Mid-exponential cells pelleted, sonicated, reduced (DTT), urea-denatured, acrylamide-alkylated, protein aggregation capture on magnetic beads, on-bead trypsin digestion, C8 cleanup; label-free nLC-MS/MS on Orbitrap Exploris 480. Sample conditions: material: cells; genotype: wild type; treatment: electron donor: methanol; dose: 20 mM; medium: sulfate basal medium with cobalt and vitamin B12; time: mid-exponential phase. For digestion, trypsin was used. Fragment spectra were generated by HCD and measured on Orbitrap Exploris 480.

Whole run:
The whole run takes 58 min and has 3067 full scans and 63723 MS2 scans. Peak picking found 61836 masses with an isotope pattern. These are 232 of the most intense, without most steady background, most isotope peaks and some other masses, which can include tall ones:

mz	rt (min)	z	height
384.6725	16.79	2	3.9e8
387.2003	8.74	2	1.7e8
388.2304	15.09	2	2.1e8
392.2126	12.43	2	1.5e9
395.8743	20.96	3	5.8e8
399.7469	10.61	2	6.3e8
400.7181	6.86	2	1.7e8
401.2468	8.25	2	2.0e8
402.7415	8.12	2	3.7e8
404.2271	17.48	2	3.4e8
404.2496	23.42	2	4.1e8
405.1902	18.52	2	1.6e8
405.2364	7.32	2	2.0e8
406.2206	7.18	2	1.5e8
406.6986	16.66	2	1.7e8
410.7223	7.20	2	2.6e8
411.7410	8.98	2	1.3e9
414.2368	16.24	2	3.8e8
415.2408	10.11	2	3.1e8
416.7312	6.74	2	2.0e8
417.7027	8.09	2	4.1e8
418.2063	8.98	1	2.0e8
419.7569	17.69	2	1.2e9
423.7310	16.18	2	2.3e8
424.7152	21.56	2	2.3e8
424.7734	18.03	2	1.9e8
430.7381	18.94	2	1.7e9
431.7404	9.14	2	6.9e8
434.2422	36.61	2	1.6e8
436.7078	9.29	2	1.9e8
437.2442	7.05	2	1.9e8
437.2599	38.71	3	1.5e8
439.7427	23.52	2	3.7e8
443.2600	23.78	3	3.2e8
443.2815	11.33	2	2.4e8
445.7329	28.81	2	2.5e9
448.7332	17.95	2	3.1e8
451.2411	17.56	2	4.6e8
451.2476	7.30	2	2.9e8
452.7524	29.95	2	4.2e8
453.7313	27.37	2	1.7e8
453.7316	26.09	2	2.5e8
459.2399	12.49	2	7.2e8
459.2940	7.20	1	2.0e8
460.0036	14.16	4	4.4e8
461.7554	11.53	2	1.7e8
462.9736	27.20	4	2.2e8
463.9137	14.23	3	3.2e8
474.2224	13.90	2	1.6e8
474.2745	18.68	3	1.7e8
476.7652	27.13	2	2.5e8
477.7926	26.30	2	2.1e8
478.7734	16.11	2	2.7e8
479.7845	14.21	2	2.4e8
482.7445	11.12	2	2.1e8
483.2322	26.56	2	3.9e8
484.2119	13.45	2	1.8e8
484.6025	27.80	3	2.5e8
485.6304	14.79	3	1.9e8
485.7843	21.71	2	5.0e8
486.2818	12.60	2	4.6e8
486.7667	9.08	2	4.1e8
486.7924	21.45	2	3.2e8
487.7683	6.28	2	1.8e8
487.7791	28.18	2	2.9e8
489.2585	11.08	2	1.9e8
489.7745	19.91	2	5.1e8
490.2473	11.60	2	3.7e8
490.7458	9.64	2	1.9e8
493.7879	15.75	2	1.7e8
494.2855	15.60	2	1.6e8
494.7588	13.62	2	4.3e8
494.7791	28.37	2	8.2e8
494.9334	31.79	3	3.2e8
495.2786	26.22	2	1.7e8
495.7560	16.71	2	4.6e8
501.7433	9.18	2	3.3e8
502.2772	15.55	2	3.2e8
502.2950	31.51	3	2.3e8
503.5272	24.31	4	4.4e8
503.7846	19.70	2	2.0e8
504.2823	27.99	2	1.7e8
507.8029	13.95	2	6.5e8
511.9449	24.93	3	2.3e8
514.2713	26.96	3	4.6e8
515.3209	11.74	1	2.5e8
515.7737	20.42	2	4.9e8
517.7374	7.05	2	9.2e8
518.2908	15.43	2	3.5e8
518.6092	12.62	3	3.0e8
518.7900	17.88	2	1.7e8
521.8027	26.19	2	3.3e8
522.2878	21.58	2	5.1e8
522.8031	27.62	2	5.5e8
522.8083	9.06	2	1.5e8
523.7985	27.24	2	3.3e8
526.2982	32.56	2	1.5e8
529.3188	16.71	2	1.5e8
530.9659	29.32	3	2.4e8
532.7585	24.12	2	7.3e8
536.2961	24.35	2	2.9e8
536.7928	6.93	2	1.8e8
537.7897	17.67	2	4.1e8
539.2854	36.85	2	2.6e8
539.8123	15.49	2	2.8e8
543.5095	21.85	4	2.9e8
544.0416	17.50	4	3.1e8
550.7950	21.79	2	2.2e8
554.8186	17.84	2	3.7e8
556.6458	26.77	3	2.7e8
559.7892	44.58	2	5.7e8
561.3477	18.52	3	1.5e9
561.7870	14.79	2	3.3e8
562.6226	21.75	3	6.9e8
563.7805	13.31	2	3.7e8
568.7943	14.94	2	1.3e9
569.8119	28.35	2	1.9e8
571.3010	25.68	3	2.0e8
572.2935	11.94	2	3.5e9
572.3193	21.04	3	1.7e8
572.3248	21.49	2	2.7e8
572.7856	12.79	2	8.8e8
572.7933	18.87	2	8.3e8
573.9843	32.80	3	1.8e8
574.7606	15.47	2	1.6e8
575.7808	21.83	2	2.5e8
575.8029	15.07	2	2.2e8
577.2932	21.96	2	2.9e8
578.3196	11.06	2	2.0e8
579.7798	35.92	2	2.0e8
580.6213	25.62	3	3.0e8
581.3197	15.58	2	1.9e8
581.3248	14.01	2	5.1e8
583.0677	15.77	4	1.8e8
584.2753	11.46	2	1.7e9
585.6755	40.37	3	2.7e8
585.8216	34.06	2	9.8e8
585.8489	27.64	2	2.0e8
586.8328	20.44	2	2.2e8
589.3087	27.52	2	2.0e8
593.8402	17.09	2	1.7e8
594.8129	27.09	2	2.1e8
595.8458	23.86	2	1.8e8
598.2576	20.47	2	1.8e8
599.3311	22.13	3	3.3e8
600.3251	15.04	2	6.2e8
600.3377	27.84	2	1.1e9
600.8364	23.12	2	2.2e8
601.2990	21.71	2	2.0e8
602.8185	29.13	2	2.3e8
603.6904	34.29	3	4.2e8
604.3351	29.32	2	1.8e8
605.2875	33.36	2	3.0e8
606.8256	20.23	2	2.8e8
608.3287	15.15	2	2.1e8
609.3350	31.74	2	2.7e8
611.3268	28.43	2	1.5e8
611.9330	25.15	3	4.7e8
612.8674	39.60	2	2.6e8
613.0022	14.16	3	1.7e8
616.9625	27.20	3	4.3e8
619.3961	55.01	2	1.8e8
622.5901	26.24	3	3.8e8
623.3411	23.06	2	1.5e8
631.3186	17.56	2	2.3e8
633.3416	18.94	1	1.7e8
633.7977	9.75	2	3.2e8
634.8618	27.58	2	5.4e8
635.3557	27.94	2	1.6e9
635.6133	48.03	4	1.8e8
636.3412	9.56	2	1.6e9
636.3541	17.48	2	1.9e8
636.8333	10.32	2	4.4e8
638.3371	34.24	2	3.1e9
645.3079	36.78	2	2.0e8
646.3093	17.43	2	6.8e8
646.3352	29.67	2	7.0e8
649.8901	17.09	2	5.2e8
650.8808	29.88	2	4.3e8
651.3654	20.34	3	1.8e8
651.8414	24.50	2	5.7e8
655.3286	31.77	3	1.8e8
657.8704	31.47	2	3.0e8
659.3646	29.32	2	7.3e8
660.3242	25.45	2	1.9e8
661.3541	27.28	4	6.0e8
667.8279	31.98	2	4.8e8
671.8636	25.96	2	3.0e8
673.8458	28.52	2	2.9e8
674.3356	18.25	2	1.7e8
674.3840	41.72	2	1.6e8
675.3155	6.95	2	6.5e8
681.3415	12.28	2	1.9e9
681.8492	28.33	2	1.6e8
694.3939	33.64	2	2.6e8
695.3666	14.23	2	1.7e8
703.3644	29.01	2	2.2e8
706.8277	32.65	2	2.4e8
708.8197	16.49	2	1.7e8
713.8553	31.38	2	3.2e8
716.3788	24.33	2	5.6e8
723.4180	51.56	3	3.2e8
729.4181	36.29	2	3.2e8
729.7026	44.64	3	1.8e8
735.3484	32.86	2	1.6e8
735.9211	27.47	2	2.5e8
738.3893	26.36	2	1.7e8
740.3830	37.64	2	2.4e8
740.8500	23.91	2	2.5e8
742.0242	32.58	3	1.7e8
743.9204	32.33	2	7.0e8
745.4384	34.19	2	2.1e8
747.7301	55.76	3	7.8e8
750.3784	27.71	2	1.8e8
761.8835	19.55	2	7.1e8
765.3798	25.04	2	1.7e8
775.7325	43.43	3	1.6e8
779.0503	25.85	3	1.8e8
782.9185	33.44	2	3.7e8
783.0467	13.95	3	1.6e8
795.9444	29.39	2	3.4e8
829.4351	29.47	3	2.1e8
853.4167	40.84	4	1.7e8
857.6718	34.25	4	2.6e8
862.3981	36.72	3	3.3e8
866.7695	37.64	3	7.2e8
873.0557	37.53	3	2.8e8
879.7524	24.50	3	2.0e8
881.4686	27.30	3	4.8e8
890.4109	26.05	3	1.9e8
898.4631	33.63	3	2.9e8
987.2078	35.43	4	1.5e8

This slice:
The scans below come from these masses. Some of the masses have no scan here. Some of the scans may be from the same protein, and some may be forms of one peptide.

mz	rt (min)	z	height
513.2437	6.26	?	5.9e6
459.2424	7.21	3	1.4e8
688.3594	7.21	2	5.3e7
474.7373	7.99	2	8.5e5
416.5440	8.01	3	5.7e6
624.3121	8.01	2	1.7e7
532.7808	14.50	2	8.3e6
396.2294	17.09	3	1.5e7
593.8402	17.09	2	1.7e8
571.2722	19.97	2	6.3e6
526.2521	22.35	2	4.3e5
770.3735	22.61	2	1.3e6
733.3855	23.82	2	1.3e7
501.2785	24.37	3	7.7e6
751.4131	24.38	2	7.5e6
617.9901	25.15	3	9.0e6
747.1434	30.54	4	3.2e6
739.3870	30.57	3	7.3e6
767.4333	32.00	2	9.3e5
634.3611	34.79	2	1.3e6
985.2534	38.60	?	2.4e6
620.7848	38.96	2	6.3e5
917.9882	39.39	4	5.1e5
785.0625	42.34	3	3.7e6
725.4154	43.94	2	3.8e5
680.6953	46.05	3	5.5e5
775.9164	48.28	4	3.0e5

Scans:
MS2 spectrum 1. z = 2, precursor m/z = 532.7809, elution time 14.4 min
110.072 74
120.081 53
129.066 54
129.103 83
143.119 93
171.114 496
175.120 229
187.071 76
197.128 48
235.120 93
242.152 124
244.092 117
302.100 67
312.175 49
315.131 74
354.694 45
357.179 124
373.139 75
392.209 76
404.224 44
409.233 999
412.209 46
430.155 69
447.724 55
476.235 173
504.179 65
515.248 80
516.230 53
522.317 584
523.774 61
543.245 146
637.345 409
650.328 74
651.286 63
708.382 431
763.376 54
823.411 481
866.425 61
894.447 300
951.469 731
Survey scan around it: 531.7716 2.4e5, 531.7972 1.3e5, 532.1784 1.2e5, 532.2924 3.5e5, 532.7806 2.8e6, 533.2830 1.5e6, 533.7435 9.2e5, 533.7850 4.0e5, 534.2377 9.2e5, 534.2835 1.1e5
Fragment annotation: 175.120 is y1 +R, 312.175 is y2 +H, 409.233 is y3 +P, 522.317 is y4 +I, 637.345 is y5 +D, 708.382 is y6 +A, 354.694 is y6²⁺, 823.411 is y7 +D, 412.209 is y7²⁺, 894.447 is y8 +A, 447.724 is y8²⁺, 951.469 is y9 +G, 476.235 is y9²⁺, 171.114 is b2 +LG, 242.152 is b3 +A, 357.179 is b4 +D, 543.245 is b6 +AD, 392.209 is y3-NH3, 143.119 is a2, 515.248 is a6, 523.774 is p-H2O²⁺, 129.066 is internal-GA, 187.071 is internal-AD, 235.120 is internal-PH, 244.092 is internal-GAD, 302.100 is internal-DAD, 315.131 is internal-GADA, 373.139 is internal-ADAD, 110.072 is immonium H
Candidates:
#1 LGADADIPHR (99%)
Protein: Energy-dependent translational throttle protein EttA (ettA, A0A4P6I299, Solidesulfovibrio carbinolicus)

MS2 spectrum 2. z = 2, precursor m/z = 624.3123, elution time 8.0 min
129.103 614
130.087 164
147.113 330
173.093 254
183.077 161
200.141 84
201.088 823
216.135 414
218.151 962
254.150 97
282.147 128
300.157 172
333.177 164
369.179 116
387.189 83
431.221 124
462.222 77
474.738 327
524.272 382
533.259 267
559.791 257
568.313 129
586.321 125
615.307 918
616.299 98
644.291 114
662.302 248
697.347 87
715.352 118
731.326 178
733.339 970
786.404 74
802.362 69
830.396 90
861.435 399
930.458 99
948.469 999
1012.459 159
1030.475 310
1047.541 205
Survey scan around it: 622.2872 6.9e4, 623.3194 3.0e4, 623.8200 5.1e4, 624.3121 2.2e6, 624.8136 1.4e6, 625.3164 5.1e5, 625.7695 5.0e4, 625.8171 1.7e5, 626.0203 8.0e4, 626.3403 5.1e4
Fragment annotation: 147.113 is y1 +K, 218.151 is y2 +A, 333.177 is y3 +D, 462.222 is y4 +E, 533.259 is y5 +A, 662.302 is y6 +E, 733.339 is y7 +A, 861.435 is y8 +K, 431.221 is y8²⁺, 948.469 is y9 +S, 474.738 is y9²⁺, 1047.541 is y10 +V, 524.272 is y10²⁺, 559.791 is y11²⁺ +A, 201.088 is b2 +EA, 300.157 is b3 +V, 387.189 is b4 +S, 586.321 is b6 +KA, 786.404 is b8 +EA, 1030.475 is b10 +ED, 129.103 is y1-H2O, 130.087 is y1-NH3, 200.141 is y2-H2O, 644.291 is y6-H2O, 930.458 is y9-H2O, 183.077 is b2-H2O, 282.147 is b3-H2O, 369.179 is b4-H2O, 568.313 is b6-H2O, 1012.459 is b10-H2O, 173.093 is a2, 615.307 is p-H2O²⁺, 216.135 is internal-SK
Candidates:
#1 EAVSKAEAEDAK (99%)
Protein: Large ribosomal subunit protein bL12 (rplL, A0A4P6HZR0, Solidesulfovibrio carbinolicus)

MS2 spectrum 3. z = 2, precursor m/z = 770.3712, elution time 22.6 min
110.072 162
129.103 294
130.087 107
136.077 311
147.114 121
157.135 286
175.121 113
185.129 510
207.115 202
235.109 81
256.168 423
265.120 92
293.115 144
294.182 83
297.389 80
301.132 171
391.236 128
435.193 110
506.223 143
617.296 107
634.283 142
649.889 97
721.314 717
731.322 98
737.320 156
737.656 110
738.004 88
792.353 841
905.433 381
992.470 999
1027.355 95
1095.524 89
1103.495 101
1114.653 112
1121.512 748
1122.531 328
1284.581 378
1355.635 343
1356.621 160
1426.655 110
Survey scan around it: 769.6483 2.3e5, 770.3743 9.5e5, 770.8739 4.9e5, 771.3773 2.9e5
Fragment annotation: 175.121 is y1 +R, 506.223 is y4 +ESD, 634.283 is y5 +Q, 721.314 is y6 +S, 792.353 is y7 +A, 905.433 is y8 +L, 992.470 is y9 +S, 1121.512 is y10 +E, 1284.581 is y11 +Y, 1426.655 is y13 +AA, 185.129 is b2 +IA, 256.168 is b3 +A, 1103.495 is y10-H2O, 617.296 is b6-H2O, 157.135 is a2, 207.115 is internal-AY-CO, 235.109 is internal-AY, 265.120 is internal-YE-CO, 293.115 is internal-YE, 435.193 is internal-AAYE, 136.077 is immonium Y
Candidates:
#1 IAAYESLASQESDR (99%)
Protein: Energy-dependent translational throttle protein EttA (ettA, A0A4P6I299, Solidesulfovibrio carbinolicus)

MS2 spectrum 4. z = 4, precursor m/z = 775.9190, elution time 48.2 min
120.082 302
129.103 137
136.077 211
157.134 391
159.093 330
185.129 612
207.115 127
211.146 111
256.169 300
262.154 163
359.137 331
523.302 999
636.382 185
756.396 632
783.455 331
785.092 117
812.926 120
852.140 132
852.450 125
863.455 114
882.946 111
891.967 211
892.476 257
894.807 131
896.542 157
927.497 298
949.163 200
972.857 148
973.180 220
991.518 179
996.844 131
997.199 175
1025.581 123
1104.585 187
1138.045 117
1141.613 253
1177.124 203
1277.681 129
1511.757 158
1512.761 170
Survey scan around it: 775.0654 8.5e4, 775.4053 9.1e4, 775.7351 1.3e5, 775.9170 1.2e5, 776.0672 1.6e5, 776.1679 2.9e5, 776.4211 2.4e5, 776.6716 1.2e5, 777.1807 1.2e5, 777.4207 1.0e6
Fragment annotation: 523.302 is y5, 262.154 is y5²⁺, 636.382 is y6 +I, 783.455 is y7 +F, 896.542 is y8 +I, 1025.581 is y9 +E, 1141.613 is y20²⁺, 1177.124 is y21²⁺ +A, 785.092 is y21³⁺, 894.807 is y24³⁺ +ESL, 949.163 is y25³⁺ +Y, 972.857 is y26³⁺ +A, 185.129 is b2 +IA, 256.169 is b3 +A, 892.476 is b24³⁺, 157.134 is a2, 211.146 is internal-IP, 120.082 is immonium F, 136.077 is immonium Y
Candidates:
#1 IAAYESLASQESDRLAKELEIFIPPGPR (90%)
Protein: Energy-dependent translational throttle protein EttA (ettA, A0A4P6I299, Solidesulfovibrio carbinolicus)

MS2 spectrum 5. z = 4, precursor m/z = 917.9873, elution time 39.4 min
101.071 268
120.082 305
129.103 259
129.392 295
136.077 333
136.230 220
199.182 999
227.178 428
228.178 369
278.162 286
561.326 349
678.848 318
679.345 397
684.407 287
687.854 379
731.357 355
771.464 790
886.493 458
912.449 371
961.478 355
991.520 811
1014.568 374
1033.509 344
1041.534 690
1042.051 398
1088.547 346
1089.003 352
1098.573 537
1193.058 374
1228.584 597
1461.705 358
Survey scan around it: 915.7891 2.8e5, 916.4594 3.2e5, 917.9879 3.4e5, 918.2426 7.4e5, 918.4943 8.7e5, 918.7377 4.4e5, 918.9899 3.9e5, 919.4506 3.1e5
Fragment annotation: 561.326 is y5, 771.464 is y7 +PL, 886.493 is y8 +D, 991.520 is y18²⁺, 1042.051 is y19²⁺ +T, 1098.573 is y20²⁺ +L, 227.178 is b2 +IL, 687.854 is b13²⁺, 129.103 is y1-H2O, 678.848 is b13-H2O²⁺, 679.345 is b13-NH3²⁺, 199.182 is a2, 101.071 is immonium Q, 120.082 is immonium F, 136.077 is immonium Y
Candidates:
#1 ILAGVDKDFQGETVLTPGHTIGYLEQDPLVDVTK (60%)
#2 none of these (40%)
Protein: Energy-dependent translational throttle protein EttA (ettA, A0A4P6I299, Solidesulfovibrio carbinolicus), if the peptide is right

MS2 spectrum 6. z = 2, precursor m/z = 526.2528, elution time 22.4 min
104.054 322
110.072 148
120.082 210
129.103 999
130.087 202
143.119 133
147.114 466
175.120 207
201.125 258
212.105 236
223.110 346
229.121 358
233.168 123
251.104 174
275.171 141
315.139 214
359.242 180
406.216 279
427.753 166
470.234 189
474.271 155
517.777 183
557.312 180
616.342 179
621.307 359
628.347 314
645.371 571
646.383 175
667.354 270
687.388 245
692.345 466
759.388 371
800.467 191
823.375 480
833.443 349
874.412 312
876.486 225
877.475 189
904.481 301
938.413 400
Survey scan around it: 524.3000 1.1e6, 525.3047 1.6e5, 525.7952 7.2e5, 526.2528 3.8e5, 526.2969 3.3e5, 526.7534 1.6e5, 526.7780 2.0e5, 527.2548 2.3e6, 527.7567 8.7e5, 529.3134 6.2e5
Fragment annotation: 175.120 is y1 +R, 359.242 is y3 +AL, 474.271 is y4 +D, 621.307 is y5 +M(ox), 692.345 is y6 +A, 938.413 is y8 +DM, 229.121 is b2 +LD, 628.347 is y6-CH4SO, 759.388 is y7-CH4SO, 874.412 is y8-CH4SO, 201.125 is a2, 104.054 is immonium M
Candidates:
#1 LDMAM(ox)DALR (99%)
Protein: Energy-dependent translational throttle protein EttA (ettA, A0A4P6I299, Solidesulfovibrio carbinolicus)

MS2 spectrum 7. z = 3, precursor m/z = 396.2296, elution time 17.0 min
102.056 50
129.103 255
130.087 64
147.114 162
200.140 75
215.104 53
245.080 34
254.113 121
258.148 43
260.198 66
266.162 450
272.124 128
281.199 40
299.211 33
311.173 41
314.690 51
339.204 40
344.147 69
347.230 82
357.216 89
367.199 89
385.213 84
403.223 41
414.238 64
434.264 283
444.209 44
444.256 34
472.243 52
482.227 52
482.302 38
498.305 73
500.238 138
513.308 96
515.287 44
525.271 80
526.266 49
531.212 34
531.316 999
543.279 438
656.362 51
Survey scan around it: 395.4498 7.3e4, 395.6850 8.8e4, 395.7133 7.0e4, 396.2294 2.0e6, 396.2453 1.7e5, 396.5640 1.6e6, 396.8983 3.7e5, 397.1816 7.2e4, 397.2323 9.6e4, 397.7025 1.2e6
Fragment annotation: 147.114 is y1 +K, 260.198 is y2 +I, 347.230 is y3 +S, 434.264 is y4 +S, 531.316 is y5 +P, 266.162 is y5²⁺, 200.140 is b2 +AK, 299.211 is b3 +V, 414.238 is b4 +D, 543.279 is b5 +E, 656.362 is b6 +L, 129.103 is y1-H2O, 130.087 is y1-NH3, 513.308 is y5-H2O, 281.199 is b3-H2O, 525.271 is b5-H2O, 515.287 is a5, 215.104 is internal-VD, 245.080 is internal-DE, 254.113 is internal-PSS-H2O, 272.124 is internal-PSS, 344.147 is internal-VDE, 385.213 is internal-LPSS, 472.243 is internal-KVDE, 102.056 is immonium E
Candidates:
#1 AKVDELPSSIK (99%)
Protein: Large ribosomal subunit protein bL12 (rplL, A0A4P6HZR0, Solidesulfovibrio carbinolicus)

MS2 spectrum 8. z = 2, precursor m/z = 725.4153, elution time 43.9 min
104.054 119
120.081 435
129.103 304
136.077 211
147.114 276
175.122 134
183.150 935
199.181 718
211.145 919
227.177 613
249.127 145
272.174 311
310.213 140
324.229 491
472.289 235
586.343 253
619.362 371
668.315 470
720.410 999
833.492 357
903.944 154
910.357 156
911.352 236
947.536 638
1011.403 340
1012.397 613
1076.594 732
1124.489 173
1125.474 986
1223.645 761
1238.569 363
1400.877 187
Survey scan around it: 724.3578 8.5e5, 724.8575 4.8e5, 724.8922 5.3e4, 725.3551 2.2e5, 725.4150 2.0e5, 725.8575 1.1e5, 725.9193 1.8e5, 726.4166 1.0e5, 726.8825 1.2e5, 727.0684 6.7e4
Fragment annotation: 175.122 is y1 +R, 272.174 is y2 +P, 472.289 is y4 +TV, 619.362 is y5 +F, 720.410 is y6 +T, 833.492 is y7 +L, 947.536 is y8 +N, 1076.594 is y9 +E, 1223.645 is y10 +F, 227.177 is b2 +LL, 199.181 is a2, 249.127 is internal-TF, 120.081 is immonium F
Candidates:
#1 LLFENLTFTVPR (99%)
Protein: Energy-dependent translational throttle protein EttA (ettA, A0A4P6I299, Solidesulfovibrio carbinolicus)

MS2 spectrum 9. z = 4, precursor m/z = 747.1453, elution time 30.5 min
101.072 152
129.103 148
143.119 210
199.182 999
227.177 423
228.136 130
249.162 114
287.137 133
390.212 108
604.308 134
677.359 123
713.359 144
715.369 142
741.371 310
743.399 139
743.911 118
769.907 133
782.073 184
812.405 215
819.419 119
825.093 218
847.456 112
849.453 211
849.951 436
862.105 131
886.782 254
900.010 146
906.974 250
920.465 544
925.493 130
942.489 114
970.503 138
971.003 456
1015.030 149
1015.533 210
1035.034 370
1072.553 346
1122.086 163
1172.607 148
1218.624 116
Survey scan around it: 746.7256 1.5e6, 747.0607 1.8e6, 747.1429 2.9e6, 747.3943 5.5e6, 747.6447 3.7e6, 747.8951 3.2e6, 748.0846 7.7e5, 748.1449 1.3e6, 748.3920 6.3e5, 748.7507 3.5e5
Fragment annotation: 390.212 is y3 +QSR, 604.308 is y5 +VD, 741.371 is y6 +H, 812.405 is y7 +A, 925.493 is y8 +L, 713.359 is y13²⁺, 769.907 is y14²⁺ +L, 1015.030 is y19²⁺, 1072.553 is y20²⁺ +D, 715.369 is y20³⁺, 1122.086 is y21²⁺ +V, 1172.607 is y22²⁺ +T, 782.073 is y22³⁺, 825.093 is y23³⁺ +E, 886.782 is y25³⁺ +GQ, 920.465 is y26³⁺ +T, 227.177 is b2 +LI, 743.399 is b7, 199.182 is a2, 228.136 is internal-VQ, 287.137 is internal-TGQ, 101.072 is immonium Q, 1015.533 is y19²⁺ M+1
Candidates:
#1 LITGQETVDSGAFKLGDTVQLAHVDQSR (99%)
Protein: Energy-dependent translational throttle protein EttA (ettA, A0A4P6I299, Solidesulfovibrio carbinolicus)

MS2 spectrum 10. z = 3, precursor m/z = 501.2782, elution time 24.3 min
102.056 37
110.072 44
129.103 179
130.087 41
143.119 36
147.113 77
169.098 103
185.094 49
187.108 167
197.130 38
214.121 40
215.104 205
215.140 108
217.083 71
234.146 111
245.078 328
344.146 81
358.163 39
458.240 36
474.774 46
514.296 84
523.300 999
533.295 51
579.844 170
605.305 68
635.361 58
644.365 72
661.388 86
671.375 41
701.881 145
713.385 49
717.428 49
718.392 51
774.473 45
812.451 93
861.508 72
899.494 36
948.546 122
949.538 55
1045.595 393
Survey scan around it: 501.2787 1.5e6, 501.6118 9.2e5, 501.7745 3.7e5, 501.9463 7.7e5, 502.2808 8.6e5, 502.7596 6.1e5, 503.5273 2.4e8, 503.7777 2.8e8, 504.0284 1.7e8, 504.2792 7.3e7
Fragment annotation: 147.113 is y1 +K, 234.146 is y2 +S, 533.295 is y5 +EAV, 661.388 is y6 +K, 774.473 is y7 +I, 861.508 is y8 +S, 948.546 is y9 +S, 474.774 is y9²⁺, 1045.595 is y10 +P, 523.300 is y10²⁺, 579.844 is y11²⁺ +L, 644.365 is y12²⁺ +E, 701.881 is y13²⁺ +D, 215.104 is b2 +VD, 344.146 is b3 +E, 129.103 is y1-H2O, 130.087 is y1-NH3, 514.296 is y10-H2O²⁺, 635.361 is y12-H2O²⁺, 187.108 is a2, 185.094 is internal-PS, 217.083 is internal-DE-CO, 245.078 is internal-DE, 358.163 is internal-DEL, 102.056 is immonium E
Candidates:
#1 VDELPSSIKEAVSK (99%)
Protein: Large ribosomal subunit protein bL12 (rplL, A0A4P6HZR0, Solidesulfovibrio carbinolicus)

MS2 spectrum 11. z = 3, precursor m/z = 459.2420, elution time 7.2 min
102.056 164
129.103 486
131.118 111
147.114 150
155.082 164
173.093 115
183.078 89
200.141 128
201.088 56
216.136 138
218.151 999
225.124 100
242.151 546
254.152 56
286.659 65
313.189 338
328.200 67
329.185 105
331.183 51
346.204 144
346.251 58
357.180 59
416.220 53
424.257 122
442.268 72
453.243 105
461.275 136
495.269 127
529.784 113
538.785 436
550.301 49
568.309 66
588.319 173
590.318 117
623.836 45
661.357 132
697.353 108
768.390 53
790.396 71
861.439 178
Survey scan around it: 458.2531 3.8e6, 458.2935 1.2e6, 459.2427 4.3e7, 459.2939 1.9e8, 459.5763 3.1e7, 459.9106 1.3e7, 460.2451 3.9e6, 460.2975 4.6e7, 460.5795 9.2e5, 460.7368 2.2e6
Relative to scan 2, this peptide measures about 128.09 Da heavier. The peaks in common include that scan's b2 and y1. Moved by the same mass: that scan's y2 to 346.251 (y3 here), y3 to 461.275 (y4 here), y4 to 590.318 (y5 here), y5 to 661.357 (y6 here), y6 to 790.396 (y7 here).
Fragment annotation: 147.114 is y1 +K, 346.251 is y3 +AK, 461.275 is y4 +D, 590.318 is y5 +E, 661.357 is y6 +A, 331.183 is y6²⁺, 790.396 is y7 +E, 861.439 is y8 +A, 495.269 is y9²⁺ +K, 538.785 is y10²⁺ +S, 588.319 is y11²⁺ +V, 623.836 is y12²⁺ +A, 201.088 is b2 +EA, 129.103 is y1-H2O, 286.659 is y5-H2O²⁺, 529.784 is y10-H2O²⁺, 183.078 is b2-H2O, 568.309 is b6-H2O, 697.353 is b7-H2O, 768.390 is b8-H2O, 102.056 is a1, 173.093 is a2, 453.243 is p-H2O³⁺, 200.141 is internal-KA, 216.136 is internal-SK, 329.185 is internal-KAE, 416.220 is internal-SKAE
Candidates:
#1 EAVSKAEAEDAKK (98%)
Protein: Large ribosomal subunit protein bL12 (rplL, A0A4P6HZR0, Solidesulfovibrio carbinolicus)

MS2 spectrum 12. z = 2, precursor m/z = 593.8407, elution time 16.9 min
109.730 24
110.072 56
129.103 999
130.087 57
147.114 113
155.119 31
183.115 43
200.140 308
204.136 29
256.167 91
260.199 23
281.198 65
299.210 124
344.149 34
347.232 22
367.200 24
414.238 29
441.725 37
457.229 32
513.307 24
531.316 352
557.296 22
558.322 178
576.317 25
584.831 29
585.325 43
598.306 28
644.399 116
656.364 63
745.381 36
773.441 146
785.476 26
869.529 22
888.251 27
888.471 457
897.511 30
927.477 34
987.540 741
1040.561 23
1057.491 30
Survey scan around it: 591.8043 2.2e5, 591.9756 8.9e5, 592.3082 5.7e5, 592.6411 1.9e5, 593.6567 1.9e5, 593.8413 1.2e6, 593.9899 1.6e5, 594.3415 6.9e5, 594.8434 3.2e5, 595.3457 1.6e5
The same neutral mass as scan 7, at another charge and at about the same time. Shared peaks include that scan's b2, b3, b4, b6, y1, y2, y3 and y5.
Fragment annotation: 147.114 is y1 +K, 260.199 is y2 +I, 347.232 is y3 +S, 531.316 is y5 +PS, 644.399 is y6 +L, 773.441 is y7 +E, 888.471 is y8 +D, 987.540 is y9 +V, 558.322 is y10²⁺ +K, 200.140 is b2 +AK, 299.210 is b3 +V, 414.238 is b4 +D, 656.364 is b6 +EL, 927.477 is b9 +PSS, 1040.561 is b10 +I, 129.103 is y1-H2O, 130.087 is y1-NH3, 513.307 is y5-H2O, 183.115 is b2-NH3, 281.198 is b3-H2O, 584.831 is p-H2O²⁺, 585.325 is p-NH3²⁺, 344.149 is internal-VDE, 457.229 is internal-VDEL
Candidates:
#1 AKVDELPSSIK (99%)
Protein: Large ribosomal subunit protein bL12 (rplL, A0A4P6HZR0, Solidesulfovibrio carbinolicus)

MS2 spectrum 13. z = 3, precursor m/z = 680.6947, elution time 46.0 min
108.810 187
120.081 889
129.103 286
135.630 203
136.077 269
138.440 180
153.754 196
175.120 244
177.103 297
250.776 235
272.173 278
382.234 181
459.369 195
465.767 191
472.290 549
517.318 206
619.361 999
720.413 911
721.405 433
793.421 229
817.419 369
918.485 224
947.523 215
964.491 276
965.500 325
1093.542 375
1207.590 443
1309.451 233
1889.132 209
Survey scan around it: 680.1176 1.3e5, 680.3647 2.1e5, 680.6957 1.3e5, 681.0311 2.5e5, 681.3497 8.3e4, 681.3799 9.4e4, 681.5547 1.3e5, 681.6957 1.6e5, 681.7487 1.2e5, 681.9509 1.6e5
Relative to scan 8, the neutral mass is about 590.25 Da heavier. Recurring here: that scan's y1, y2, y4, y5, y6 and y8. Shifted by that mass: scan 8's b2 to 817.419 (b7 here).
Fragment annotation: 175.120 is y1 +R, 272.173 is y2 +P, 472.290 is y4 +TV, 619.361 is y5 +F, 720.413 is y6 +T, 947.523 is y8 +NL, 918.485 is y15²⁺, 817.419 is b7, 964.491 is b8 +F, 1093.542 is b9 +E, 1207.590 is b10 +N, 465.767 is y8-NH3²⁺, 177.103 is a2, 120.081 is immonium F, 965.500 is b8 M+1
Candidates:
#1 GFDDRLLFENLTFTVPR (99%)
Protein: Energy-dependent translational throttle protein EttA (ettA, A0A4P6I299, Solidesulfovibrio carbinolicus)

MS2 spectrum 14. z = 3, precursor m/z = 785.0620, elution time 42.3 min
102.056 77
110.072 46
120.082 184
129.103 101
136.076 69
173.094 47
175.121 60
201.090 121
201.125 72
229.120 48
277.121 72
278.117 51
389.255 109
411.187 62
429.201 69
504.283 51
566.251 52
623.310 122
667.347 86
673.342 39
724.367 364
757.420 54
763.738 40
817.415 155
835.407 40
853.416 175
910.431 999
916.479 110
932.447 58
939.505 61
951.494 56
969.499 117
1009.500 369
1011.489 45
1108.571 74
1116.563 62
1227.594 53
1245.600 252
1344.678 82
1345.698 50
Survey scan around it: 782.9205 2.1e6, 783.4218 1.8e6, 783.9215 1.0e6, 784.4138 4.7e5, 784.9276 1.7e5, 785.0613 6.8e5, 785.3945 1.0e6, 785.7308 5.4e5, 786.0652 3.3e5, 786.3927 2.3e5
Fragment annotation: 175.121 is y1 +R, 389.255 is y3 +TI, 504.283 is y4 +D, 667.347 is y5 +Y, 724.367 is y6 +G, 853.416 is y7 +E, 910.431 is y8 +G, 1009.500 is y9 +V, 1108.571 is y10 +V, 201.090 is b2 +EA, 429.201 is b4 +LD, 969.499 is b9, 1116.563 is b10 +F, 1245.600 is b11 +E, 623.310 is b11²⁺, 1344.678 is b12 +V, 835.407 is y7-H2O, 1011.489 is y18-H2O²⁺, 411.187 is b4-H2O, 951.494 is b9-H2O, 1227.594 is b11-H2O, 102.056 is a1, 173.094 is a2, 201.125 is internal-LD-CO, 229.120 is internal-LD, 277.121 is internal-FE, 120.082 is immonium F, 136.076 is immonium Y
Candidates:
#1 EALDPEKSVFEVVGEGYDTIR (99%)
Protein: Energy-dependent translational throttle protein EttA (ettA, A0A4P6I299, Solidesulfovibrio carbinolicus)

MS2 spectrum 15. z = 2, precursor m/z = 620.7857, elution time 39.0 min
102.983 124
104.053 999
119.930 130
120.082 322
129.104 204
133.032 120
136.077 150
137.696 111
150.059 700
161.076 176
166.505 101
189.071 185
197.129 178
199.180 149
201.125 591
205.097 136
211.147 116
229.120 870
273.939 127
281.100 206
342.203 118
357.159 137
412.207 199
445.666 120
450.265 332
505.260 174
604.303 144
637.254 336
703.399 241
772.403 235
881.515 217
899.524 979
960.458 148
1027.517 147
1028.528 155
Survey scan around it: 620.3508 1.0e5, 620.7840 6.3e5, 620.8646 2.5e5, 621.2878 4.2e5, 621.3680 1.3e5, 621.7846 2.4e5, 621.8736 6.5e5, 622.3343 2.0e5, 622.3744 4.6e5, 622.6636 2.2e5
Fragment annotation: 150.059 is y1 +M, 281.100 is y2 +M, 637.254 is y6, 205.097 is b2 +FG, 604.303 is b7, 772.403 is b9 +PA, 960.458 is b11 +MG, 357.159 is internal-PAMG, 104.053 is immonium M, 120.082 is immonium F
Candidates:
#1 FGVSAAAPAMGMM (80%)
#2 none of these (20%)
Protein: Large ribosomal subunit protein bL12 (rplL, A0A4P6HZR0, Solidesulfovibrio carbinolicus), if the peptide is right

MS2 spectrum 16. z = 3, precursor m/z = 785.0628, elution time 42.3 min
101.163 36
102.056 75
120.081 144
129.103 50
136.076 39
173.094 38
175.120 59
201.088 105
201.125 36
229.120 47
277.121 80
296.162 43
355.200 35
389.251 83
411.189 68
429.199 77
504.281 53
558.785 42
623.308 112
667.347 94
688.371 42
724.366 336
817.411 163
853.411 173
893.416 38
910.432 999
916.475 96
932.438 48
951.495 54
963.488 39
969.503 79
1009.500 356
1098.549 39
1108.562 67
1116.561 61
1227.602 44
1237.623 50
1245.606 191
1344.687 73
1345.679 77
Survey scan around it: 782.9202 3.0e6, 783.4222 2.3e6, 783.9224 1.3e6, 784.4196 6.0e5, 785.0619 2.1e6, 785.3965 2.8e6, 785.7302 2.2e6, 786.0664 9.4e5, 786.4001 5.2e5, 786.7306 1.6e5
The same precursor as scan 14 and at about the same time. Recurring here: that scan's y3, y4, y5, y6, y7, y8, y9 and y10.
Fragment annotation: 175.120 is y1 +R, 389.251 is y3 +TI, 504.281 is y4 +D, 667.347 is y5 +Y, 724.366 is y6 +G, 853.411 is y7 +E, 910.432 is y8 +G, 1009.500 is y9 +V, 1108.562 is y10 +V, 1237.623 is y11 +E, 201.088 is b2 +EA, 429.199 is b4 +LD, 969.503 is b9, 1116.561 is b10 +F, 558.785 is b10²⁺, 1245.606 is b11 +E, 623.308 is b11²⁺, 1344.687 is b12 +V, 296.162 is b3-H2O, 411.189 is b4-H2O, 1098.549 is b10-H2O, 1227.602 is b11-H2O, 102.056 is a1, 173.094 is a2, 201.125 is internal-LD-CO, 229.120 is internal-LD, 277.121 is internal-FE, 355.200 is internal-PEK, 688.371 is internal-PEKSVF, 120.081 is immonium F, 136.076 is immonium Y, 1345.679 is b12 M+1
Candidates:
#1 EALDPEKSVFEVVGEGYDTIR (99%)
Protein: Energy-dependent translational throttle protein EttA (ettA, A0A4P6I299, Solidesulfovibrio carbinolicus)

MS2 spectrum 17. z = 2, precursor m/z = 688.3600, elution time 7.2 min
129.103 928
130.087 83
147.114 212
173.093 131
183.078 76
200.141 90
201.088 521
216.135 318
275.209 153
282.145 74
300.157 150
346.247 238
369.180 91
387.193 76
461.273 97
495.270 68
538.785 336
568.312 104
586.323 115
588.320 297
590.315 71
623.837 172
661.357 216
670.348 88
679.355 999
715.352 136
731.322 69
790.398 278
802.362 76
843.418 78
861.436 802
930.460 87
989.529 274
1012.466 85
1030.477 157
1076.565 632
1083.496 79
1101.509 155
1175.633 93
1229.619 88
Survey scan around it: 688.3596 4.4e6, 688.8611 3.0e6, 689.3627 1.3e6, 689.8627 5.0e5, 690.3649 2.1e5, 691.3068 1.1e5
Same neutral mass as scan 11, in a different charge state and at about the same time. Recurring here: that scan's y5, y6, y7, y8, y9²⁺, y10²⁺, y11²⁺ and y12²⁺.
Fragment annotation: 147.114 is y1 +K, 275.209 is y2 +K, 346.247 is y3 +A, 461.273 is y4 +D, 590.315 is y5 +E, 661.357 is y6 +A, 790.398 is y7 +E, 861.436 is y8 +A, 989.529 is y9 +K, 495.270 is y9²⁺, 1076.565 is y10 +S, 538.785 is y10²⁺, 1175.633 is y11 +V, 588.320 is y11²⁺, 623.837 is y12²⁺ +A, 201.088 is b2 +EA, 300.157 is b3 +V, 387.193 is b4 +S, 586.323 is b6 +KA, 1030.477 is b10, 1101.509 is b11 +A, 129.103 is y1-H2O, 130.087 is y1-NH3, 843.418 is y8-H2O, 183.078 is b2-H2O, 282.145 is b3-H2O, 369.180 is b4-H2O, 568.312 is b6-H2O, 1012.466 is b10-H2O, 1083.496 is b11-H2O, 173.093 is a2, 679.355 is p-H2O²⁺, 200.141 is internal-KA, 216.135 is internal-SK
Candidates:
#1 EAVSKAEAEDAKK (99%)
Protein: Large ribosomal subunit protein bL12 (rplL, A0A4P6HZR0, Solidesulfovibrio carbinolicus)

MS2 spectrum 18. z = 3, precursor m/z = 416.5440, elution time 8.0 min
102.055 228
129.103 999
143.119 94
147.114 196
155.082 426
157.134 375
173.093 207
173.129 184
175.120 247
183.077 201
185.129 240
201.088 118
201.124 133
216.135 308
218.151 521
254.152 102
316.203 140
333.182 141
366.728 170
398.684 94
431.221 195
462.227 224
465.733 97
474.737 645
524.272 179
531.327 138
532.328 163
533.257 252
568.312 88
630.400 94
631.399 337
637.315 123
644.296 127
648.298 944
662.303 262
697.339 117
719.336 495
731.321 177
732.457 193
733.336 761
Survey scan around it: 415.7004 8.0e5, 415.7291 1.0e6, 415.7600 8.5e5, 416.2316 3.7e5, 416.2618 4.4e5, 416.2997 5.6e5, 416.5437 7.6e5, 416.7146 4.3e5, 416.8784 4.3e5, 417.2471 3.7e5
The same neutral mass as scan 2, at another charge and at about the same time. The peaks in common include that scan's y3, y4, y5, y6, y7, y8²⁺, y9²⁺ and y10²⁺.
Fragment annotation: 147.114 is y1 +K, 218.151 is y2 +A, 333.182 is y3 +D, 462.227 is y4 +E, 533.257 is y5 +A, 662.303 is y6 +E, 733.336 is y7 +A, 431.221 is y8²⁺ +K, 474.737 is y9²⁺ +S, 524.272 is y10²⁺ +V, 201.088 is b2 +EA, 129.103 is y1-H2O, 201.124 is y2-NH3, 644.296 is y6-H2O, 465.733 is y9-H2O²⁺, 183.077 is b2-H2O, 568.312 is b6-H2O, 102.055 is a1, 173.093 is a2, 216.135 is internal-SK
Candidates:
#1 EAVSKAEAEDAK (99%)
Protein: Large ribosomal subunit protein bL12 (rplL, A0A4P6HZR0, Solidesulfovibrio carbinolicus)

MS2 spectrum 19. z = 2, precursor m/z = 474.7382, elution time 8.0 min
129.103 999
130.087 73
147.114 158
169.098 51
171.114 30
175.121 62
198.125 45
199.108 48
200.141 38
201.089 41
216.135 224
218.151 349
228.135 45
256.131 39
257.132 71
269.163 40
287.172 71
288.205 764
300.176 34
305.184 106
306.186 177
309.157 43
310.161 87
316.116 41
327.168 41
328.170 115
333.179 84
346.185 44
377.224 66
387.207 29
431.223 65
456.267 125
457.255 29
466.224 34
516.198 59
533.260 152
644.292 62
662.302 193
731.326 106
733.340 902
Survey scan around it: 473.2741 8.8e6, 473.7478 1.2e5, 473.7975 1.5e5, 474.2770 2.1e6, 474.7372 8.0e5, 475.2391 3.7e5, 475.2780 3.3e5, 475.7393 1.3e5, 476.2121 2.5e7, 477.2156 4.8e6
Against scan 2, this peptide measures about 299.15 Da lighter. The two peak together, so the shorter may have broken off the longer in the ion source. Shared peaks include scan 2's y1, y2, y3, y5, y6, y7 and y8²⁺. Shifted by that mass: scan 2's b6 to 287.172 (b3 here), b10 to 731.326 (b7 here).
Fragment annotation: 147.114 is y1 +K, 218.151 is y2 +A, 333.179 is y3 +D, 533.260 is y5 +AE, 662.302 is y6 +E, 733.340 is y7 +A, 431.223 is y8²⁺ +K, 216.135 is b2 +SK, 287.172 is b3 +A, 731.326 is b7, 129.103 is y1-H2O, 130.087 is y1-NH3, 200.141 is y2-H2O, 644.292 is y6-H2O, 198.125 is b2-H2O, 199.108 is b2-NH3, 269.163 is b3-H2O, 466.224 is p-NH3²⁺, 201.089 is internal-AE, 316.116 is internal-AED
Candidates:
#1 SKAEAEDAK (99%)
Protein: Large ribosomal subunit protein bL12 (rplL, A0A4P6HZR0, Solidesulfovibrio carbinolicus)

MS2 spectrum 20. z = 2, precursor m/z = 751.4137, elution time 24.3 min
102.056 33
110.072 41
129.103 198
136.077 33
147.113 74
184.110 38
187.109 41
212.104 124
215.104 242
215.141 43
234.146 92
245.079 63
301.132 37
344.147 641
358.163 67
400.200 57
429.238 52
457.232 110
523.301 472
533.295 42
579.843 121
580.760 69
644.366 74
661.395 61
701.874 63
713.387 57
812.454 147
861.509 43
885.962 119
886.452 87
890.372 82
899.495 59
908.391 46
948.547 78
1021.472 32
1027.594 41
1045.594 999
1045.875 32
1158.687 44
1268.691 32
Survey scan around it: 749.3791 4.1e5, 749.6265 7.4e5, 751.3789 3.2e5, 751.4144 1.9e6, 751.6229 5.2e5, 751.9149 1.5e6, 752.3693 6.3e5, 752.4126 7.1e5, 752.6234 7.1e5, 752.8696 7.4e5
Same neutral mass as scan 10, at another charge and at about the same time. Shared peaks include that scan's y6, y8, y9, y10, y10²⁺, y11²⁺, y12²⁺ and y13²⁺.
Fragment annotation: 147.113 is y1 +K, 234.146 is y2 +S, 533.295 is y5 +EAV, 661.395 is y6 +K, 861.509 is y8 +SI, 948.547 is y9 +S, 1045.594 is y10 +P, 523.301 is y10²⁺, 1158.687 is y11 +L, 579.843 is y11²⁺, 644.366 is y12²⁺ +E, 701.874 is y13²⁺ +D, 215.104 is b2 +VD, 344.147 is b3 +E, 457.232 is b4 +L, 1268.691 is b12, 129.103 is y1-H2O, 187.109 is a2, 429.238 is a4, 245.079 is internal-DE, 358.163 is internal-DEL, 102.056 is immonium E
Candidates:
#1 VDELPSSIKEAVSK (99%)
Protein: Large ribosomal subunit protein bL12 (rplL, A0A4P6HZR0, Solidesulfovibrio carbinolicus)

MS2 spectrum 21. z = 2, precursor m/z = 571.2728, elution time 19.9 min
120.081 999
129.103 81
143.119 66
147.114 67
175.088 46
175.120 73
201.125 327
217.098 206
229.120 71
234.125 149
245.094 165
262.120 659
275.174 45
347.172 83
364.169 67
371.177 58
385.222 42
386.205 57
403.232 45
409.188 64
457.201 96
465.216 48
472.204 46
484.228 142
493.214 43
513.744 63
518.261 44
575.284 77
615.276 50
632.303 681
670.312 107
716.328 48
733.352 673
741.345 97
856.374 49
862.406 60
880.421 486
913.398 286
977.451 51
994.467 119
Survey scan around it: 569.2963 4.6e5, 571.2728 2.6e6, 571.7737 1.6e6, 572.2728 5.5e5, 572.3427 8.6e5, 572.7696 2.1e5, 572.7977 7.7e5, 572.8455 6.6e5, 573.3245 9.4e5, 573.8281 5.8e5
Fragment annotation: 147.114 is y1 +K, 275.174 is y2 +Q, 403.232 is y3 +Q, 518.261 is y4 +D, 575.284 is y5 +G, 632.303 is y6 +G, 733.352 is y7 +T, 880.421 is y8 +F, 994.467 is y9 +N, 262.120 is b2 +FN, 409.188 is b3 +F, 129.103 is y1-H2O, 385.222 is y3-H2O, 386.205 is y3-NH3, 615.276 is y6-NH3, 716.328 is y7-NH3, 862.406 is y8-H2O, 245.094 is b2-NH3, 493.214 is b4-NH3, 234.125 is a2, 120.081 is immonium F
Candidates:
#1 FNFTGGDQQK (99%)
Protein: Energy-dependent translational throttle protein EttA (ettA, A0A4P6I299, Solidesulfovibrio carbinolicus)

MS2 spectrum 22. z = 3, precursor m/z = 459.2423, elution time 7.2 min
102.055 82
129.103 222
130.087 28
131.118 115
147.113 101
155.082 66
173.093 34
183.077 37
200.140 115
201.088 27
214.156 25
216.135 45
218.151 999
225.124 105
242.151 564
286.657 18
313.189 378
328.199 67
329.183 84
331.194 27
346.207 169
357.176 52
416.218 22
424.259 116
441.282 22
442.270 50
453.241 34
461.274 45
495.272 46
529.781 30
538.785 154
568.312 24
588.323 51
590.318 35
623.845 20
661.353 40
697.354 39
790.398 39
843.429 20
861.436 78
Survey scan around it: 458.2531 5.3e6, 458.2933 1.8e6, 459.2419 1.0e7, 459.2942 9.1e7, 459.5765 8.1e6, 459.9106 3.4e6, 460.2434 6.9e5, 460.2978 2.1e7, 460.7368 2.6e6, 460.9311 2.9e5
The same neutral mass as scan 17, at another charge and at about the same time. The peaks in common include that scan's y5, y6, y7, y8, y9²⁺, y10²⁺, y11²⁺ and y12²⁺.
Fragment annotation: 147.113 is y1 +K, 461.274 is y4 +DAK, 590.318 is y5 +E, 661.353 is y6 +A, 790.398 is y7 +E, 861.436 is y8 +A, 495.272 is y9²⁺ +K, 538.785 is y10²⁺ +S, 588.323 is y11²⁺ +V, 623.845 is y12²⁺ +A, 201.088 is b2 +EA, 129.103 is y1-H2O, 130.087 is y1-NH3, 286.657 is y5-H2O²⁺, 843.429 is y8-H2O, 529.781 is y10-H2O²⁺, 183.077 is b2-H2O, 568.312 is b6-H2O, 697.354 is b7-H2O, 102.055 is a1, 173.093 is a2, 453.241 is p-H2O³⁺, 329.183 is internal-KAE, 416.218 is internal-SKAE
Candidates:
#1 EAVSKAEAEDAKK (98%)
Protein: Large ribosomal subunit protein bL12 (rplL, A0A4P6HZR0, Solidesulfovibrio carbinolicus)

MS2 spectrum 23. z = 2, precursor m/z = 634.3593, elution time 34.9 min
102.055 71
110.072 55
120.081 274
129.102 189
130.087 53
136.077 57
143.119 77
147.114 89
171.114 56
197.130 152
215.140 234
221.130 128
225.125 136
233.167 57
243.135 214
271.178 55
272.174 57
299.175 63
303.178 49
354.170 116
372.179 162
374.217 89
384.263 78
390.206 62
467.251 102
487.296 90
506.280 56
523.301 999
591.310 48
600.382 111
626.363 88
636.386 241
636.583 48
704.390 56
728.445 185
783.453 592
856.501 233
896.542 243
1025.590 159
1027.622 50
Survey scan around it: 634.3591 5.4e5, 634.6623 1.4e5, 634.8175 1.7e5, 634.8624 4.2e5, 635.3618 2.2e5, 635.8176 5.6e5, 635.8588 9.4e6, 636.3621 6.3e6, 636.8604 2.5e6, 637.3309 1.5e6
Against scan 4, this peptide measures about 1832.94 Da lighter. Recurring here: that scan's y5, y6, y7, y8 and y9.
Fragment annotation: 272.174 is y2 +PR, 523.301 is y5 +PPG, 636.386 is y6 +I, 783.453 is y7 +F, 896.542 is y8 +I, 1025.590 is y9 +E, 243.135 is b2 +EL, 372.179 is b3 +E, 506.280 is y5-NH3, 225.125 is b2-H2O, 354.170 is b3-H2O, 467.251 is b4-H2O, 102.055 is a1, 215.140 is a2, 390.206 is internal-EIF, 120.081 is immonium F
Candidates:
#1 ELEIFIPPGPR (99%)
Protein: Energy-dependent translational throttle protein EttA (ettA, A0A4P6I299, Solidesulfovibrio carbinolicus)
Probable second peptide in the scan: LGAGLQQLLAGAR (2+), giving 171.114 is b2, 299.175 is b4, 303.178 is y3, 374.217 is y4, 600.382 is y6, 728.445 is y7, 856.501 is y8

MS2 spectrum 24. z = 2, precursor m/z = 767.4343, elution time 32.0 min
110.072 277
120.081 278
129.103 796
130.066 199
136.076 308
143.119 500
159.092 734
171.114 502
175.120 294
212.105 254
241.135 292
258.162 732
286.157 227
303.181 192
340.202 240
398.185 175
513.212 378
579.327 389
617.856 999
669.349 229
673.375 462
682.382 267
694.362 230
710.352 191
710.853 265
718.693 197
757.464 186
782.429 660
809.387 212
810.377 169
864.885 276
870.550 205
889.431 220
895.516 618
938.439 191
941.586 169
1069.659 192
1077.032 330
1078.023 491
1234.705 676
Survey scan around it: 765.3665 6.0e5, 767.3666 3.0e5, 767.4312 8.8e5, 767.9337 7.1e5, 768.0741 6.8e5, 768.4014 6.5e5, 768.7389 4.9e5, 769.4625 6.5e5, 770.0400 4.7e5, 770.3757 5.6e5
Fragment annotation: 175.120 is y1 +R, 669.349 is y5, 782.429 is y6 +I, 895.516 is y7 +I, 1234.705 is y10 +PNK, 617.856 is y10²⁺, 682.382 is y11²⁺ +E, 171.114 is b2 +AV, 673.375 is y11-H2O²⁺, 143.119 is a2, 340.202 is internal-PNK, 136.076 is immonium Y
Candidates:
#1 AVEPNKIIYSMIR (99%)
Protein: Energy-dependent translational throttle protein EttA (ettA, A0A4P6I299, Solidesulfovibrio carbinolicus)

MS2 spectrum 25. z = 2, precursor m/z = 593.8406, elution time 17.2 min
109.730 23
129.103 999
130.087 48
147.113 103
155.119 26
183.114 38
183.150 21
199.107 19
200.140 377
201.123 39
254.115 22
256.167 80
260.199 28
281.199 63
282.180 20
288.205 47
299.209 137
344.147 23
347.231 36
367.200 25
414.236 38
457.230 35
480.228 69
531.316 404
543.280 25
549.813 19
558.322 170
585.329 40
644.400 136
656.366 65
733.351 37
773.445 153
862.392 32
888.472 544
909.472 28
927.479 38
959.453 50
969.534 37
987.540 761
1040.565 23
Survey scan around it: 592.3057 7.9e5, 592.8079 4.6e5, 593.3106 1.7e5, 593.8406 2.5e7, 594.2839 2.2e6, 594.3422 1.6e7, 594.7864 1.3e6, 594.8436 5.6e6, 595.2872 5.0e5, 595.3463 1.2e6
The same precursor as scan 12 and at about the same time. Recurring here: that scan's y2, y3, y5, y6, y7, y8, y9 and y10²⁺.
Fragment annotation: 147.113 is y1 +K, 260.199 is y2 +I, 347.231 is y3 +S, 531.316 is y5 +PS, 644.400 is y6 +L, 773.445 is y7 +E, 888.472 is y8 +D, 987.540 is y9 +V, 558.322 is y10²⁺ +K, 200.140 is b2 +AK, 299.209 is b3 +V, 414.236 is b4 +D, 543.280 is b5 +E, 656.366 is b6 +L, 927.479 is b9 +PSS, 1040.565 is b10 +I, 129.103 is y1-H2O, 130.087 is y1-NH3, 969.534 is y9-H2O, 549.813 is y10-NH3²⁺, 183.114 is b2-NH3, 281.199 is b3-H2O, 282.180 is b3-NH3, 909.472 is b9-H2O, 585.329 is p-NH3²⁺, 201.123 is internal-SI, 344.147 is internal-VDE, 457.230 is internal-VDEL
Candidates:
#1 AKVDELPSSIK (99%)
Protein: Large ribosomal subunit protein bL12 (rplL, A0A4P6HZR0, Solidesulfovibrio carbinolicus)

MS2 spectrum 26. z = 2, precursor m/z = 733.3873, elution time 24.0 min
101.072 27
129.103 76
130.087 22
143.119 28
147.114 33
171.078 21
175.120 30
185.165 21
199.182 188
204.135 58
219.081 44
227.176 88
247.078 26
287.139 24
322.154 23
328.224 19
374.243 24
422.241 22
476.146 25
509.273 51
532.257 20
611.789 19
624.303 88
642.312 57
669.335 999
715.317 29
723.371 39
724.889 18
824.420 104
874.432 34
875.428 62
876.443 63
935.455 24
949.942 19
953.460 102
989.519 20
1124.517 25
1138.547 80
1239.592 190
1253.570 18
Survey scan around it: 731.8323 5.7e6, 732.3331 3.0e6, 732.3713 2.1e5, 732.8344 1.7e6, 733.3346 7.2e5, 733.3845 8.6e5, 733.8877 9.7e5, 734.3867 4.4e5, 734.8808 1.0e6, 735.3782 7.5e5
Fragment annotation: 147.114 is y1 +K, 422.241 is y4 +GAF, 509.273 is y5 +S, 624.303 is y6 +D, 723.371 is y7 +V, 824.420 is y8 +T, 953.460 is y9 +E, 1138.547 is y11 +GQ, 1239.592 is y12 +T, 227.176 is b2 +LI, 328.224 is b3 +T, 129.103 is y1-H2O, 130.087 is y1-NH3, 935.455 is y9-H2O, 532.257 is y10-H2O²⁺, 611.789 is y12-NH3²⁺, 199.182 is a2, 287.139 is internal-TGQ, 101.072 is immonium Q
Candidates:
#1 LITGQETVDSGAFK (99%)
Protein: Energy-dependent translational throttle protein EttA (ettA, A0A4P6I299, Solidesulfovibrio carbinolicus)

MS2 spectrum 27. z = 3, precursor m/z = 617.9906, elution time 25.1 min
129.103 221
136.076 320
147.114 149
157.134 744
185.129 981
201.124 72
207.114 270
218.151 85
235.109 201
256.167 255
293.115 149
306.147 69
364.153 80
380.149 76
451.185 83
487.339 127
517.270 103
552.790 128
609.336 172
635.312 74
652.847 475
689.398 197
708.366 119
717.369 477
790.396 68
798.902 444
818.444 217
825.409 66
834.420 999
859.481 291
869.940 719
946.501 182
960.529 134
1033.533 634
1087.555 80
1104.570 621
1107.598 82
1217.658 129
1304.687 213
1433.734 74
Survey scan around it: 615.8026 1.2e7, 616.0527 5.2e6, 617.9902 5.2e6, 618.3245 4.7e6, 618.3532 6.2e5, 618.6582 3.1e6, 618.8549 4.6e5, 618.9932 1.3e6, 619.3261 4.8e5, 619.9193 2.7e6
Relative to scan 3, the neutral mass is about 312.22 Da heavier. The peaks in common include scan 3's b2 and b3. Shifted by that mass: scan 3's y1 to 487.339 (y4 here), y4 to 818.444 (y7 here), y5 to 946.501 (y8 here), y6 to 1033.533 (y9 here), y7 to 1104.570 (y10 here).
Fragment annotation: 147.114 is y1 +K, 218.151 is y2 +A, 487.339 is y4 +RL, 689.398 is y6 +SD, 818.444 is y7 +E, 946.501 is y8 +Q, 1033.533 is y9 +S, 517.270 is y9²⁺, 1104.570 is y10 +A, 552.790 is y10²⁺, 1217.658 is y11 +L, 609.336 is y11²⁺, 1304.687 is y12 +S, 652.847 is y12²⁺, 1433.734 is y13 +E, 717.369 is y13²⁺, 798.902 is y14²⁺ +Y, 834.420 is y15²⁺ +A, 869.940 is y16²⁺ +A, 185.129 is b2 +IA, 256.167 is b3 +A, 635.312 is b6 +YES, 129.103 is y1-H2O, 201.124 is y2-NH3, 708.366 is y13-H2O²⁺, 825.409 is y15-H2O²⁺, 157.134 is a2, 207.114 is internal-AY-CO, 235.109 is internal-AY, 293.115 is internal-YE, 306.147 is internal-AAY, 364.153 is internal-AYE, 380.149 is internal-YES, 451.185 is internal-AYES, 136.076 is immonium Y
Candidates:
#1 IAAYESLASQESDRLAK (99%)
Protein: Energy-dependent translational throttle protein EttA (ettA, A0A4P6I299, Solidesulfovibrio carbinolicus)

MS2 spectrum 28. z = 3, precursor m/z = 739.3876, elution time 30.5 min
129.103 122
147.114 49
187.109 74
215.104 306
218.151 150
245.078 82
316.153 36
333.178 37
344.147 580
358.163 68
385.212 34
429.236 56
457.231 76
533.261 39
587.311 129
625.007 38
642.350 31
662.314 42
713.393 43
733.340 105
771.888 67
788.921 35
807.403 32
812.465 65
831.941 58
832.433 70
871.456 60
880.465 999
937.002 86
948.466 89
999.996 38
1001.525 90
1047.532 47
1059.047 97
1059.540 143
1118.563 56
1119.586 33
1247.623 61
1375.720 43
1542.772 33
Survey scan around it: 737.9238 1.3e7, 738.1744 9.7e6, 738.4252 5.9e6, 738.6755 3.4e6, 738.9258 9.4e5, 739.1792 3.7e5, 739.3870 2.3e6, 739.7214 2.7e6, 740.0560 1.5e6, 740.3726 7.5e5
Against scan 20, this peptide measures about 714.33 Da heavier. Recurring here: that scan's b2, b3, b4 and y1. Shifted by that mass, divided by the ion's charge: scan 20's y2 to 948.466 (y9 here), y5 to 1247.623 (y12 here), y6 to 1375.720 (y13 here), y10²⁺ to 880.465 (y17²⁺ here), y11²⁺ to 937.002 (y18²⁺ here).
Fragment annotation: 147.114 is y1 +K, 218.151 is y2 +A, 333.178 is y3 +D, 533.261 is y5 +AE, 662.314 is y6 +E, 733.340 is y7 +A, 948.466 is y9 +SK, 1047.532 is y10 +V, 1118.563 is y11 +A, 1247.623 is y12 +E, 1375.720 is y13 +K, 831.941 is y16²⁺ +SSI, 880.465 is y17²⁺ +P, 937.002 is y18²⁺ +L, 625.007 is y18³⁺, 1001.525 is y19²⁺ +E, 1059.047 is y20²⁺ +D, 215.104 is b2 +VD, 344.147 is b3 +E, 457.231 is b4 +L, 999.996 is b19²⁺, 129.103 is y1-H2O, 358.163 is y7-H2O²⁺, 871.456 is y17-H2O²⁺, 187.109 is a2, 316.153 is a3, 429.236 is a4, 245.078 is internal-DE, 385.212 is internal-LPSS, 642.350 is internal-PSSIKE, 1059.540 is y20²⁺ M+1
Candidates:
#1 VDELPSSIKEAVSKAEAEDAK (99%)
Protein: Large ribosomal subunit protein bL12 (rplL, A0A4P6HZR0, Solidesulfovibrio carbinolicus)

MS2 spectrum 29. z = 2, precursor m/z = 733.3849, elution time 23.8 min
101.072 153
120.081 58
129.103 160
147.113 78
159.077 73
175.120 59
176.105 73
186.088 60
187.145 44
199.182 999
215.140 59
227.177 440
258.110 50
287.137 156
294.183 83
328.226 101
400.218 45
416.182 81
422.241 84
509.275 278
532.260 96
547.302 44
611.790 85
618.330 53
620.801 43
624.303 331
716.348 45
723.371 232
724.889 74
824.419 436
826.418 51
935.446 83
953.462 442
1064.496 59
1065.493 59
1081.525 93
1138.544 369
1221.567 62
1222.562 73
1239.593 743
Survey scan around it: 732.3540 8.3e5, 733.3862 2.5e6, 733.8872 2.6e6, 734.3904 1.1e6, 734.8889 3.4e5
Same precursor as scan 26 and at about the same time. Recurring here: scan 26's y4, y5, y6, y7, y8, y9, y11 and y12.
Fragment annotation: 147.113 is y1 +K, 294.183 is y2 +F, 422.241 is y4 +GA, 509.275 is y5 +S, 624.303 is y6 +D, 723.371 is y7 +V, 824.419 is y8 +T, 953.462 is y9 +E, 1081.525 is y10 +Q, 1138.544 is y11 +G, 1239.593 is y12 +T, 227.177 is b2 +LI, 328.226 is b3 +T, 129.103 is y1-H2O, 935.446 is y9-H2O, 1064.496 is y10-NH3, 532.260 is y10-H2O²⁺, 1222.562 is y12-NH3, 611.790 is y12-NH3²⁺, 199.182 is a2, 159.077 is internal-TG, 186.088 is internal-GQ, 187.145 is internal-IT-CO, 215.140 is internal-IT, 258.110 is internal-QE, 287.137 is internal-TGQ, 400.218 is internal-ITGQ, 416.182 is internal-TGQE, 101.072 is immonium Q, 120.081 is immonium F, 1065.493 is y10-NH3 M+1
Candidates:
#1 LITGQETVDSGAFK (99%)
Protein: Energy-dependent translational throttle protein EttA (ettA, A0A4P6I299, Solidesulfovibrio carbinolicus)

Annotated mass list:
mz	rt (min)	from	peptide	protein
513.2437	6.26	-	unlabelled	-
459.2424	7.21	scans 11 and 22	EAVSKAEAEDAKK	rplL
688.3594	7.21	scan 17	EAVSKAEAEDAKK	rplL
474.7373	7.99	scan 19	SKAEAEDAK	rplL
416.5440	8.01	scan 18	EAVSKAEAEDAK	rplL
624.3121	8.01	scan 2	EAVSKAEAEDAK	rplL
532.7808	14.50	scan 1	LGADADIPHR	ettA
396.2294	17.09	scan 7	AKVDELPSSIK	rplL
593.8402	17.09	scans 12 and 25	AKVDELPSSIK	rplL
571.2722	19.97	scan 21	FNFTGGDQQK	ettA
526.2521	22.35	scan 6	LDMAM(ox)DALR	ettA
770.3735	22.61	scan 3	IAAYESLASQESDR	ettA
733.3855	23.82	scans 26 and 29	LITGQETVDSGAFK	ettA
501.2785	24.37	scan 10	VDELPSSIKEAVSK	rplL
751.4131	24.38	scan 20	VDELPSSIKEAVSK	rplL
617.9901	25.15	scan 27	IAAYESLASQESDRLAK	ettA
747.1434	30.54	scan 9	LITGQETVDSGAFKLGDTVQLAHVDQSR	ettA
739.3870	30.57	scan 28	VDELPSSIKEAVSKAEAEDAK	rplL
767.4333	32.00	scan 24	AVEPNKIIYSMIR	ettA
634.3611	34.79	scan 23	ELEIFIPPGPR	ettA
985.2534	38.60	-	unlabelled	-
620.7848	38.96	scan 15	FGVSAAAPAMGMM (uncertain)	rplL, if the peptide is right
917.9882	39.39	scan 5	ILAGVDKDFQGETVLTPGHTIGYLEQDPLVDVTK (uncertain)	ettA, if the peptide is right
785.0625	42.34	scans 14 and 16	EALDPEKSVFEVVGEGYDTIR	ettA
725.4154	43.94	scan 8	LLFENLTFTVPR	ettA
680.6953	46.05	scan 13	GFDDRLLFENLTFTVPR	ettA
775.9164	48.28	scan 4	IAAYESLASQESDRLAKELEIFIPPGPR	ettA

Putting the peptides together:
- Scans 1, 3, 4, 6, 8, 9, 13, 14, 16, 21, 23, 24, 26, 27 and 29: 13 peptides of Energy-dependent translational throttle protein EttA (ettA, A0A4P6I299, Solidesulfovibrio carbinolicus). These scans cover residues 2-14, 149-157, 296-323, 337-353, 373-421, 436-445 and 543-552 of its 561 residues. Scan 5 may belong here too.
- Scans 2, 7, 10, 11, 12, 17, 18, 19, 20, 22, 25 and 28: 6 peptides of Large ribosomal subunit protein bL12 (rplL, A0A4P6HZR0, Solidesulfovibrio carbinolicus). These scans cover residues 94-117 of its 129 residues. Scan 15 may belong here too.